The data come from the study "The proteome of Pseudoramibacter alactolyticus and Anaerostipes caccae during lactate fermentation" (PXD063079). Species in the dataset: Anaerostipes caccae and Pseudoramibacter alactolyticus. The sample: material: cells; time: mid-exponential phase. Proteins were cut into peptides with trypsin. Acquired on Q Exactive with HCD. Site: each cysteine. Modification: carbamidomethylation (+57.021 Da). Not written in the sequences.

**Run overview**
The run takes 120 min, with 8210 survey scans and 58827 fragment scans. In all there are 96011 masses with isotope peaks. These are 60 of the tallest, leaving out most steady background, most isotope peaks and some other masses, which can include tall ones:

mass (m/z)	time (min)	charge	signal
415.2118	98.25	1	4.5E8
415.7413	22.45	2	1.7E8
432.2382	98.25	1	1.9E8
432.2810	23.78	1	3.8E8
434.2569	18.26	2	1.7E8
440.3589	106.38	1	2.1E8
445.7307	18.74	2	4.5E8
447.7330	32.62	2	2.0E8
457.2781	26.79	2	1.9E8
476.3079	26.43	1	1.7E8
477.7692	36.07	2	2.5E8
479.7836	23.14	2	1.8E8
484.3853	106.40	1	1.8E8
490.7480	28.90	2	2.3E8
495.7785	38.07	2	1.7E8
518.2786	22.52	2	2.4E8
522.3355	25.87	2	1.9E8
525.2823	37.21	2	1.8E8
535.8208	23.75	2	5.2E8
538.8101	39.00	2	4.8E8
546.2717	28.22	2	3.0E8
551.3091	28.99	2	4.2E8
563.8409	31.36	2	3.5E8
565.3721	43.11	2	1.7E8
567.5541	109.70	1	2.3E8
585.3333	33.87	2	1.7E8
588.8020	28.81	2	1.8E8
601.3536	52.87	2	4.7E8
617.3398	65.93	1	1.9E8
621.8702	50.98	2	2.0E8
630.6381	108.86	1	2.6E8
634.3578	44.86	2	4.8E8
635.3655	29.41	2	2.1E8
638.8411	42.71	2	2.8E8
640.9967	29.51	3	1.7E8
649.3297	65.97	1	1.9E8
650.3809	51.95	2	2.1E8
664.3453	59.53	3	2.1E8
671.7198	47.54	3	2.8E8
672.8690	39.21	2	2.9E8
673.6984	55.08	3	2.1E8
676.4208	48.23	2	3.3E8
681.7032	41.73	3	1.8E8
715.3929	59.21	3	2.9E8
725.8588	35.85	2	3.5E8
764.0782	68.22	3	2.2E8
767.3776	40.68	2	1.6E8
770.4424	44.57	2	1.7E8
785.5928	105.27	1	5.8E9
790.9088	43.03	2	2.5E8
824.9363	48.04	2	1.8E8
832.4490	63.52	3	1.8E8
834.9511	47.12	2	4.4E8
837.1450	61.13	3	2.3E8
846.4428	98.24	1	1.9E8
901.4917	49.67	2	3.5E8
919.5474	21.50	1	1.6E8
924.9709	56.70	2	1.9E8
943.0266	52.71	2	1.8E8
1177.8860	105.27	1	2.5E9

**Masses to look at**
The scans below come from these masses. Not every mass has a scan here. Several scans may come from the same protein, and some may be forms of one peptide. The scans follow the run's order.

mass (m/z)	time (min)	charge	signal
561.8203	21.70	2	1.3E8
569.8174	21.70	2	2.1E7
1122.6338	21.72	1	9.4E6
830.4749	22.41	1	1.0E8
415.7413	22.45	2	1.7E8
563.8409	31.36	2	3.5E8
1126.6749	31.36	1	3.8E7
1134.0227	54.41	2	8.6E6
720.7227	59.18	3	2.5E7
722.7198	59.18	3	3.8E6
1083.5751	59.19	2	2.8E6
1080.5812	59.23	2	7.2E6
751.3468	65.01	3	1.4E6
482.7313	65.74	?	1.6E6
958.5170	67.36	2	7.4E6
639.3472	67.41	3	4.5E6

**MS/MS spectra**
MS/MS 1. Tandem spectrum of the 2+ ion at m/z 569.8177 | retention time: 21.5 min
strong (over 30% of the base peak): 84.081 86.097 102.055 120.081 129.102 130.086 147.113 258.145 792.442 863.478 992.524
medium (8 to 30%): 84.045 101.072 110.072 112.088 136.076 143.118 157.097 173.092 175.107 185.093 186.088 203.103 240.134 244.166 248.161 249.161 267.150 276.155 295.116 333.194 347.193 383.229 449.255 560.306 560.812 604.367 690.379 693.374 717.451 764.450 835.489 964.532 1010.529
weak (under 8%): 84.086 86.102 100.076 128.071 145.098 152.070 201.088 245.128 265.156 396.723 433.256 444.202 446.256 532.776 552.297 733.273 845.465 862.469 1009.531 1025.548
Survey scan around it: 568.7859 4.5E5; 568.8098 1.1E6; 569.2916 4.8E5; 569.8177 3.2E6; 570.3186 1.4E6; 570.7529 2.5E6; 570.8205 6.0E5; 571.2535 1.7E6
Peptide: LYRP[Oxidation]FVAEK 60%; else anything else 40%
Labelled peaks:
| m/z | ion |
|---|---|
| 84.045 | imm. E-H2O |
| 84.081 | imm. K-NH3 |
| 86.097 | imm. L/I |
| 102.055 | imm. E |
| 112.088 | imm. R-NH3 |
| 120.081 | imm. F |
| 129.102 | y_1-H2O |
| 130.086 | y_1-NH3 |
| 136.076 | imm. Y |
| 147.113 | y_1 |
| 173.092 | internal-AE-CO |
| 201.088 | internal-AE |
| 249.161 | a_2 |
| 258.145 | y_2-H2O |
| 276.155 | y_2 |
| 347.193 | y_3 |
| 396.723 | b_6²⁺ |
| 433.256 | b_3 |
| 446.256 | y_4 |
| 560.812 | precursor-H2O²⁺ |
| 693.374 | b_5 |
| 764.450 | a_6 |
| 792.442 | b_6 |
| 835.489 | a_7 |
| 845.465 | b_7-H2O |
| 862.469 | y_7 |
| 863.478 | b_7 |
| 964.532 | a_8 |
| 992.524 | b_8 |
| 1025.548 | y_8 |

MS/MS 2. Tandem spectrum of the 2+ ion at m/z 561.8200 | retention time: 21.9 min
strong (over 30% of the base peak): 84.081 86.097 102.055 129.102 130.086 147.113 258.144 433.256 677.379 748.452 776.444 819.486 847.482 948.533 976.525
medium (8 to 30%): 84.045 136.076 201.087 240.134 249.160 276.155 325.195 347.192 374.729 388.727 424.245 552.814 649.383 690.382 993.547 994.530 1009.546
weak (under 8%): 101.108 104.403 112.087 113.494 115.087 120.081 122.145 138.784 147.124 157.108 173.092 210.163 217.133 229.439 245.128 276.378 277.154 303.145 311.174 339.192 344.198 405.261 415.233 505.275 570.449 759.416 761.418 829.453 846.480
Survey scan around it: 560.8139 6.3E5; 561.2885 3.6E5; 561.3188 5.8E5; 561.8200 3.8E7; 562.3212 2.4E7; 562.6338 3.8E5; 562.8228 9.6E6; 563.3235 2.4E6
Peptide: LYRPFVAEK 99%
Labelled peaks:
| m/z | ion |
|---|---|
| 84.045 | imm. E-H2O |
| 84.081 | imm. K-NH3 |
| 86.097 | imm. L/I |
| 101.108 | imm. K |
| 102.055 | imm. E |
| 112.087 | imm. R-NH3 |
| 120.081 | imm. F |
| 129.102 | y_1-H2O |
| 130.086 | y_1-NH3 |
| 136.076 | imm. Y |
| 147.113 | y_1 |
| 173.092 | internal-AE-CO |
| 201.087 | internal-AE |
| 217.133 | internal-PF-CO |
| 245.128 | internal-PF |
| 249.160 | a_2 |
| 258.144 | y_2-H2O |
| 276.155 | y_2 |
| 277.154 | b_2 |
| 339.192 | b_5²⁺ |
| 344.198 | internal-PFV |
| 347.192 | y_3 |
| 388.727 | b_6²⁺ |
| 405.261 | a_3 |
| 415.233 | internal-PFVA |
| 424.245 | b_7²⁺ |
| 433.256 | b_3 |
| 505.275 | y_8²⁺ |
| 552.814 | precursor-H2O²⁺ |
| 649.383 | a_5 |
| 677.379 | b_5 |
| 690.382 | y_6 |
| 748.452 | a_6 |
| 759.416 | b_6-NH3 |
| 776.444 | b_6 |
| 819.486 | a_7 |
| 829.453 | y_7-NH3 |
| 846.480 | y_7 |
| 847.482 | b_7 |
| 948.533 | a_8 |
| 976.525 | b_8 |
| 1009.546 | y_8 |

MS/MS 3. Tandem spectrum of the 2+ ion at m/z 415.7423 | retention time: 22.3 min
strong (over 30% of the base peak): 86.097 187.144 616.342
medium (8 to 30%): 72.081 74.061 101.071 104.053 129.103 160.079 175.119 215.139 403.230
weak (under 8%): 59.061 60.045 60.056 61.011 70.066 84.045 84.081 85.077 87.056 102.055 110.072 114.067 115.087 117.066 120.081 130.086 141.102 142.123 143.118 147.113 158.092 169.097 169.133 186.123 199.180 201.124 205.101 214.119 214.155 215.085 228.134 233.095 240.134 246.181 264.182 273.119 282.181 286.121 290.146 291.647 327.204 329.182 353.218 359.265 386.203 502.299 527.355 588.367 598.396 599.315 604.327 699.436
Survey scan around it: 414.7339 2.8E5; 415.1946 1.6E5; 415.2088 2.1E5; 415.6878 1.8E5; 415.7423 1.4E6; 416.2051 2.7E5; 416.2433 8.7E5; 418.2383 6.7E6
Peptide: TINVLDR 99%
Labelled peaks:
| m/z | ion |
|---|---|
| 72.081 | imm. V |
| 74.061 | a_1 |
| 86.097 | imm. L/I |
| 87.056 | imm. N |
| 158.092 | y_1-NH3 |
| 175.119 | y_1 |
| 186.123 | internal-NV-CO |
| 187.144 | a_2 |
| 214.119 | internal-NV |
| 215.139 | b_2 |
| 228.134 | internal-IN |
| 273.119 | y_2-NH3 |
| 290.146 | y_2 |
| 327.204 | internal-INV |
| 329.182 | b_3 |
| 386.203 | y_3-NH3 |
| 403.230 | y_3 |
| 502.299 | y_4 |
| 599.315 | y_5-NH3 |
| 616.342 | y_5 |

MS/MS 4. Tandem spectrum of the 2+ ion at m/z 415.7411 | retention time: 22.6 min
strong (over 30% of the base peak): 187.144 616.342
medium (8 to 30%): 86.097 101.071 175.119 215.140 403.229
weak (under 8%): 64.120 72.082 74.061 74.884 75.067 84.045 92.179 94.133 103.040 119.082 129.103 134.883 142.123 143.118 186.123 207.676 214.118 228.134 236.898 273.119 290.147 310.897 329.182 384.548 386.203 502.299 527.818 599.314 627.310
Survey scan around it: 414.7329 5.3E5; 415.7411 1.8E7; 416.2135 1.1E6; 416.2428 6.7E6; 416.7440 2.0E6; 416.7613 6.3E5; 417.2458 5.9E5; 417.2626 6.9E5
The same precursor as scan 3 and at about the same time. Recurring here: that scan's b_2, b_3, y_1, y_2, y_3, y_4 and y_5.
Peptide: TINVLDR 99%
Labelled peaks:
| m/z | ion |
|---|---|
| 72.082 | imm. V |
| 74.061 | a_1 |
| 86.097 | imm. L/I |
| 175.119 | y_1 |
| 186.123 | internal-NV-CO |
| 187.144 | a_2 |
| 214.118 | internal-NV |
| 215.140 | b_2 |
| 228.134 | internal-IN |
| 273.119 | y_2-NH3 |
| 290.147 | y_2 |
| 329.182 | b_3 |
| 386.203 | y_3-NH3 |
| 403.229 | y_3 |
| 502.299 | y_4 |
| 599.314 | y_5-NH3 |
| 616.342 | y_5 |

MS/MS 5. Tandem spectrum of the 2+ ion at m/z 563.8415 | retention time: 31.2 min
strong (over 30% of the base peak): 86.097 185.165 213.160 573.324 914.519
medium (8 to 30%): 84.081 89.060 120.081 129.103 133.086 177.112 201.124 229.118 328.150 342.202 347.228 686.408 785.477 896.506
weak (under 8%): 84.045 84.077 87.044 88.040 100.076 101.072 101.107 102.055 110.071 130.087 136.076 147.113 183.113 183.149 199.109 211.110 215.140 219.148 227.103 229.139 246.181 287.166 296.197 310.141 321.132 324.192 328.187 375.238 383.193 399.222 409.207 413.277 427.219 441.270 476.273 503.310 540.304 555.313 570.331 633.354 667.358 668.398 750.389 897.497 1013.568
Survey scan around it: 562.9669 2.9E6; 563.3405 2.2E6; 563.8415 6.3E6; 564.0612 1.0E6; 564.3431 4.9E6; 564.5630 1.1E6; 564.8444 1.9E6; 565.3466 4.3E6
Peptide: LVEVIPETVK 99%
Labelled peaks:
| m/z | ion |
|---|---|
| 84.045 | imm. E-H2O |
| 84.081 | imm. K-NH3 |
| 86.097 | imm. L/I |
| 101.107 | imm. K |
| 102.055 | imm. E |
| 129.103 | y_1-H2O |
| 130.087 | y_1-NH3 |
| 147.113 | y_1 |
| 183.113 | internal-TV-H2O |
| 185.165 | a_2 |
| 199.109 | internal-PE-CO |
| 201.124 | internal-TV |
| 211.110 | internal-VE-H2O |
| 213.160 | b_2 |
| 227.103 | internal-PE |
| 229.118 | internal-VE |
| 246.181 | y_2 |
| 287.166 | y_5²⁺ |
| 310.141 | internal-PET-H2O |
| 324.192 | b_3-H2O |
| 328.150 | internal-PET |
| 328.187 | internal-VEV |
| 342.202 | b_3 |
| 347.228 | y_3 |
| 413.277 | a_4 |
| 427.219 | internal-PETV |
| 441.270 | b_4 |
| 476.273 | y_4 |
| 555.313 | y_5-H2O |
| 573.324 | y_5 |
| 668.398 | y_6-H2O |
| 686.408 | y_6 |
| 785.477 | y_7 |
| 896.506 | y_8-H2O |
| 897.497 | y_8-NH3 |
| 914.519 | y_8 |

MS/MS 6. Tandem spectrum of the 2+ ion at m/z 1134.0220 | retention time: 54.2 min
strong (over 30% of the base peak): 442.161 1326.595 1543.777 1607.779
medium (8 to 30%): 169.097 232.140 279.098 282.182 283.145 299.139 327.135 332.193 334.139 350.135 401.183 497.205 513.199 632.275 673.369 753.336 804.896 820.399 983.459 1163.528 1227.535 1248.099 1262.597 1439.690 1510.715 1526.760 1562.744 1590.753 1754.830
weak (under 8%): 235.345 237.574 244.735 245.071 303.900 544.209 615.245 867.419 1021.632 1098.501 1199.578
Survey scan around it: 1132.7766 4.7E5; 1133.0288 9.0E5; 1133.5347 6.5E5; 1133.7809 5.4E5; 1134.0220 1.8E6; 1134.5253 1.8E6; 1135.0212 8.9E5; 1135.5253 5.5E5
Peptide: YYDAFPAIVEDYM[Oxidation]NQVNAK 99%
Labelled peaks:
| m/z | ion |
|---|---|
| 169.097 | internal-PA |
| 279.098 | internal-YD |
| 282.182 | internal-PAI |
| 299.139 | a_2 |
| 327.135 | b_2 |
| 332.193 | y_3 |
| 334.139 | internal-DAF |
| 350.135 | internal-YDA |
| 442.161 | b_3 |
| 497.205 | internal-YDAF |
| 513.199 | b_4 |
| 673.369 | y_6 |
| 820.399 | y_7 |
| 983.459 | y_8 |
| 1098.501 | y_9 |
| 1163.528 | y_10-CH4SO |
| 1227.535 | y_10 |
| 1262.597 | y_11-CH4SO |
| 1326.595 | y_11 |
| 1439.690 | y_12 |
| 1510.715 | y_13 |
| 1543.777 | y_14-CH4SO |
| 1590.753 | y_14-NH3 |
| 1607.779 | y_14 |
| 1754.830 | y_15 |

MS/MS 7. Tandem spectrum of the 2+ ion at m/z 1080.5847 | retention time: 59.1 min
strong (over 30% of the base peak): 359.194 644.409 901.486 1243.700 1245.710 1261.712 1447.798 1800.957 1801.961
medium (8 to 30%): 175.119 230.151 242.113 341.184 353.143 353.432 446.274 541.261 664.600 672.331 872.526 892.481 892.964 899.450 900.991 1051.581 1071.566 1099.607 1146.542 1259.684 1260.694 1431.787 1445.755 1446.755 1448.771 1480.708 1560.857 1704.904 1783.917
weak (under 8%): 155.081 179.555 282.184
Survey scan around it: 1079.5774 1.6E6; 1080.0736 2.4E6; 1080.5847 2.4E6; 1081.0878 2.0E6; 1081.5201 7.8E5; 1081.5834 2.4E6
Peptide: TKEPGSLGEP[Oxidation]LYLDVVSALR 50%; else anything else 50%
Labelled peaks:
| m/z | ion |
|---|---|
| 155.081 | internal-PG |
| 175.119 | y_1 |
| 230.151 | b_2 |
| 242.113 | internal-PGS |
| 341.184 | b_3-H2O |
| 359.194 | b_3 |
| 446.274 | y_4 |
| 541.261 | internal-PGSLGE |
| 644.409 | y_6 |
| 872.526 | y_8 |
| 892.481 | y_17-H2O²⁺ |
| 892.964 | b_17-NH3²⁺ |
| 899.450 | b_9 |
| 901.486 | y_17²⁺ |
| 1071.566 | precursor-H2O²⁺ |
| 1243.700 | y_11-H2O |
| 1261.712 | y_11 |
| 1447.798 | y_13 |
| 1560.857 | y_14 |
| 1704.904 | y_16 |
| 1783.917 | b_17-H2O |
| 1801.961 | y_17 |

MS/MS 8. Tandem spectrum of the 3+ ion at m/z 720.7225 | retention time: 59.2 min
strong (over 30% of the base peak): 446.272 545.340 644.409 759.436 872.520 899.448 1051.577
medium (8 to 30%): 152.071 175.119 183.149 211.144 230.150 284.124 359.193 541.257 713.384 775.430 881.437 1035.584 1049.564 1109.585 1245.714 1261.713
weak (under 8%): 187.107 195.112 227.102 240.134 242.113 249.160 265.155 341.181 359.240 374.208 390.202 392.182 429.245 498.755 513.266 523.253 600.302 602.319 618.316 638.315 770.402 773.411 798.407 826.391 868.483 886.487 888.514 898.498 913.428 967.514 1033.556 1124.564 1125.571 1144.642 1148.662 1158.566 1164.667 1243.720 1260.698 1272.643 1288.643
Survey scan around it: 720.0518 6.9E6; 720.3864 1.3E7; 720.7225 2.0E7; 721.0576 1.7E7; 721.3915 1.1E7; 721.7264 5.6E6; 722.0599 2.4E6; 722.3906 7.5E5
Peptide: TKEPGSLGEP[Oxidation]LYLDVVSALR 40%; else anything else 60%
Labelled peaks:
| m/z | ion |
|---|---|
| 175.119 | y_1 |
| 187.107 | internal-VS |
| 227.102 | internal-EP |
| 230.150 | b_2 |
| 242.113 | internal-PGS |
| 284.124 | internal-EPG |
| 341.181 | b_3-H2O |
| 359.193 | b_3 |
| 359.240 | y_3 |
| 390.202 | internal-P[Oxidation]LY |
| 392.182 | internal-YLD |
| 429.245 | y_4-NH3 |
| 446.272 | y_4 |
| 513.266 | b_5 |
| 545.340 | y_5 |
| 600.302 | b_6 |
| 618.316 | internal-P[Oxidation]LYLD |
| 644.409 | y_6 |
| 713.384 | b_7 |
| 759.436 | y_7 |
| 770.402 | b_8 |
| 872.520 | y_8 |
| 881.437 | b_9-H2O |
| 899.448 | b_9 |
| 1035.584 | y_9 |
| 1125.571 | b_11 |
| 1148.662 | y_10 |
| 1261.713 | y_11 |
| 1288.643 | b_12 |

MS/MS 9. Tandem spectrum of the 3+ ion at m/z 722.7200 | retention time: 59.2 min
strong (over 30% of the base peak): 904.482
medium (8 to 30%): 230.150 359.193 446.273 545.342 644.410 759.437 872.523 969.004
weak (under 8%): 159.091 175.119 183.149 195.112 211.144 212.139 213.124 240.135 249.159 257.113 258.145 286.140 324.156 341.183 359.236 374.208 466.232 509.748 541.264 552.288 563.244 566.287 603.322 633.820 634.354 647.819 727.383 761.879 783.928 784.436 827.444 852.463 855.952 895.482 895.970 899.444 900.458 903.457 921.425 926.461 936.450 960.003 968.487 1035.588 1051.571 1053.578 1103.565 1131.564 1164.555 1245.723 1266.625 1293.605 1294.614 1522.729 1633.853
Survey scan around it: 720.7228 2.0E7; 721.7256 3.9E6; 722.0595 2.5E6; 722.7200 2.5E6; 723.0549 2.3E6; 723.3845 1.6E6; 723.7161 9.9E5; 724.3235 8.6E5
Peptide: TKEPGSLGEPLYLDVVSALR plus a sodium ion in place of a proton (+21.982 Da), site not determined 90%
Labelled peaks:
| m/z | ion |
|---|---|
| 175.119 | y_1 |
| 183.149 | internal-PL-CO |
| 211.144 | internal-PL |
| 212.139 | b_2-H2O |
| 213.124 | b_2-NH3 |
| 230.150 | b_2 |
| 240.135 | internal-KE-H2O |
| 258.145 | internal-KE |
| 341.183 | b_3-H2O |
| 359.193 | b_3 |
| 359.236 | y_3 |
| 374.208 | internal-PLY |
| 446.273 | y_4 |
| 509.748 | b_10²⁺ |
| 545.342 | y_5 |
| 563.244 | internal-PGSLGE[Cation:Na] |
| 566.287 | b_11²⁺ |
| 603.322 | y_17³⁺ |
| 644.410 | y_6 |
| 647.819 | b_12²⁺ |
| 727.383 | y_13²⁺ |
| 759.437 | y_7 |
| 761.879 | b_14²⁺ |
| 783.928 | y_14²⁺ |
| 784.436 | y_14²⁺ iso1 |
| 827.444 | y_15²⁺ |
| 855.952 | y_16²⁺ |
| 872.523 | y_8 |
| 895.482 | y_17-H2O²⁺ |
| 895.970 | y_17-NH3²⁺ |
| 904.482 | y_17²⁺ |
| 921.425 | b_9 |
| 960.003 | y_18-H2O²⁺ |
| 969.004 | y_18²⁺ |
| 1035.588 | y_9 |
| 1103.565 | a_11 |
| 1131.564 | b_11 |
| 1245.723 | y_11 |
| 1522.729 | b_14 |

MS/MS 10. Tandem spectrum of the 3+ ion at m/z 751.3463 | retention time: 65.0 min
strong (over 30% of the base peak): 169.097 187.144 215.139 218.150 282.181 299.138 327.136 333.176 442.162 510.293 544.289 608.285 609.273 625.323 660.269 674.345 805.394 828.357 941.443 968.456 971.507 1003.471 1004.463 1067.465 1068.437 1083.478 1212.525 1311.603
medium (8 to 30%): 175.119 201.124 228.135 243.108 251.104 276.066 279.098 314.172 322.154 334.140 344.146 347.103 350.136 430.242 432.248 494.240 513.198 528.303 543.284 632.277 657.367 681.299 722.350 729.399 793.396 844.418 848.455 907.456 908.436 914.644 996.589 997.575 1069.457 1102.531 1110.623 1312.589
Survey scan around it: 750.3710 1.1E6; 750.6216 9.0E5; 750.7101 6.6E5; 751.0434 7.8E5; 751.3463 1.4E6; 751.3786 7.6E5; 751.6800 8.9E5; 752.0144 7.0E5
Compared with scan 6, this peptide measures about 15.01 Da lighter. The peaks in common include that scan's b_2, b_3 and b_4. Shifted by that mass: scan 6's y_7 to 805.394, y_8 to 968.456, y_9 to 1083.478, y_10 to 1212.525, y_11 to 1311.603.
Peptide: YYDAFPAIVEDYMNQVN[Deamidated]AK 99%
Labelled peaks:
| m/z | ion |
|---|---|
| 201.124 | y_2-NH3 |
| 218.150 | y_2 |
| 282.181 | internal-PAI |
| 299.138 | a_2 |
| 327.136 | b_2 |
| 333.176 | y_3 |
| 334.140 | internal-DAF |
| 344.146 | internal-VED |
| 350.136 | internal-YDA |
| 432.248 | y_4 |
| 442.162 | b_3 |
| 510.293 | internal-PAIVE |
| 513.198 | b_4 |
| 543.284 | y_5-NH3 |
| 625.323 | internal-PAIVED |
| 632.277 | a_5 |
| 660.269 | b_5 |
| 674.345 | y_6 |
| 805.394 | y_7 |
| 828.357 | b_7 |
| 941.443 | b_8 |
| 968.456 | y_8 |
| 1083.478 | y_9 |
| 1212.525 | y_10 |
| 1311.603 | y_11 |

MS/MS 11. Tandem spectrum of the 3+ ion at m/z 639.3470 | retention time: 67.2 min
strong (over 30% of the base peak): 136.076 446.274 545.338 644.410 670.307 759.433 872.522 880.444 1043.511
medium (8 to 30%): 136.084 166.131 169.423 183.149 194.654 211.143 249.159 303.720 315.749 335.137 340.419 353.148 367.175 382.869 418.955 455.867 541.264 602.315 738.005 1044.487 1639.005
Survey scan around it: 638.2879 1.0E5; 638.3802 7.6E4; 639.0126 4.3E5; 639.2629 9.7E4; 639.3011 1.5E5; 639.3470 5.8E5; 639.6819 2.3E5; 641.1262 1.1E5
Peptide: EPGSLGEPLYLDVVSALR at M+1 90%
Labelled peaks:
| m/z | ion |
|---|---|
| 136.076 | imm. Y |
| 183.149 | internal-PL-CO |
| 211.143 | internal-PL |
| 353.148 | b_4-H2O |
| 446.274 | y_4 |
| 541.264 | b_6 |
| 545.338 | y_5 |
| 644.410 | y_6 |
| 670.307 | b_7 |
| 759.433 | y_7 |
| 872.522 | y_8 |
| 880.444 | b_9 |
| 1043.511 | b_10 |

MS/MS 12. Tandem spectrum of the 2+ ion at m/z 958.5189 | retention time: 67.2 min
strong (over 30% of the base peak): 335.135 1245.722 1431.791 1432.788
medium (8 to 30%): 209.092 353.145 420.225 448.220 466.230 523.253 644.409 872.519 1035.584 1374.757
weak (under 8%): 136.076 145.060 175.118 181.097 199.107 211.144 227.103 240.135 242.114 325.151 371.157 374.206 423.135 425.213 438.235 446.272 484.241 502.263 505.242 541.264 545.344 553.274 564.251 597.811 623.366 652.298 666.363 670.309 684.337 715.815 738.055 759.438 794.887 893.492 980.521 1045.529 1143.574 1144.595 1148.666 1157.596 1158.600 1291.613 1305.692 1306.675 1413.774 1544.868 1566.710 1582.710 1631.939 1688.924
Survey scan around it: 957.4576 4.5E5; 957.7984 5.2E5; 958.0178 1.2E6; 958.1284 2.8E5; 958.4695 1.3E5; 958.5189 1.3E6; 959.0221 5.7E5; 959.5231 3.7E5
Peptide: EPGSLGEPLYLDVVSALR at M+1 99%
Labelled peaks:
| m/z | ion |
|---|---|
| 136.076 | imm. Y |
| 145.060 | internal-GS |
| 175.118 | y_1 |
| 199.107 | a_2 |
| 209.092 | b_2-H2O |
| 211.144 | internal-PL |
| 227.103 | b_2 |
| 242.114 | internal-PGS |
| 353.145 | b_4-H2O |
| 371.157 | b_4 |
| 374.206 | internal-PLY |
| 446.272 | y_4 |
| 466.230 | b_5-H2O |
| 484.241 | b_5 |
| 523.253 | b_6-H2O |
| 541.264 | b_6 |
| 545.344 | y_5 |
| 623.366 | y_11²⁺ |
| 644.409 | y_6 |
| 652.298 | b_7-H2O |
| 670.309 | b_7 |
| 759.438 | y_7 |
| 872.519 | y_8 |
| 893.492 | y_17²⁺ |
| 1035.584 | y_9 |
| 1148.666 | y_10 |
| 1245.722 | y_11 |
| 1374.757 | y_12 |
| 1413.774 | y_13-H2O |
| 1431.791 | y_13 |
| 1432.788 | y_13 iso1 |
| 1544.868 | y_14 |
| 1688.924 | y_16 |

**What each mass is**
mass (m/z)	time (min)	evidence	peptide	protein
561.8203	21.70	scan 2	LYRPFVAEK	nifJ
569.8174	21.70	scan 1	LYRP[Oxidation]FVAEK (uncertain)	nifJ, if the peptide is right
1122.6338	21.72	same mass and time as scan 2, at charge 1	LYRPFVAEK	nifJ
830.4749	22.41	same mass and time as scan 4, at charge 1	TINVLDR	nifJ
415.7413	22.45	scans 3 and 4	TINVLDR	nifJ
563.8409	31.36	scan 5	LVEVIPETVK	nifJ
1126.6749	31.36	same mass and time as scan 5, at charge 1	LVEVIPETVK	nifJ
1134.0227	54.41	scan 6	YYDAFPAIVEDYM[Oxidation]NQVNAK	nifJ
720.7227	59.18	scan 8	TKEPGSLGEP[Oxidation]LYLDVVSALR (only a guess)	nifJ, if the peptide is right
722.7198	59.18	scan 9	TKEPGSLGEPLYLDVVSALR and a sodium ion in place of a proton (+21.982 Da), position not fixed by the fragments	nifJ
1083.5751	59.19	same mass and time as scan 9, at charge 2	TKEPGSLGEPLYLDVVSALR, carrying a sodium ion in place of a proton (+21.982 Da) at an undetermined site	nifJ
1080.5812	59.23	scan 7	TKEPGSLGEP[Oxidation]LYLDVVSALR (only a guess)	nifJ, if the peptide is right
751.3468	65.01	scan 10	YYDAFPAIVEDYMNQVN[Deamidated]AK	nifJ
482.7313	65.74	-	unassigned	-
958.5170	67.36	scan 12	EPGSLGEPLYLDVVSALR at M+1	nifJ
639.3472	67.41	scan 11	EPGSLGEPLYLDVVSALR at M+1	nifJ

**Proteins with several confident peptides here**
- Scans 2, 3, 4, 5, 6, 9, 10, 11 and 12: 6 peptides of Pyruvate:ferredoxin oxidoreductase (nifJ, B0MBA7, Anaerostipes caccae). These scans cover residues 235-253 and 304-349 of its 1174 residues. Scans 1, 7 and 8 may belong here too.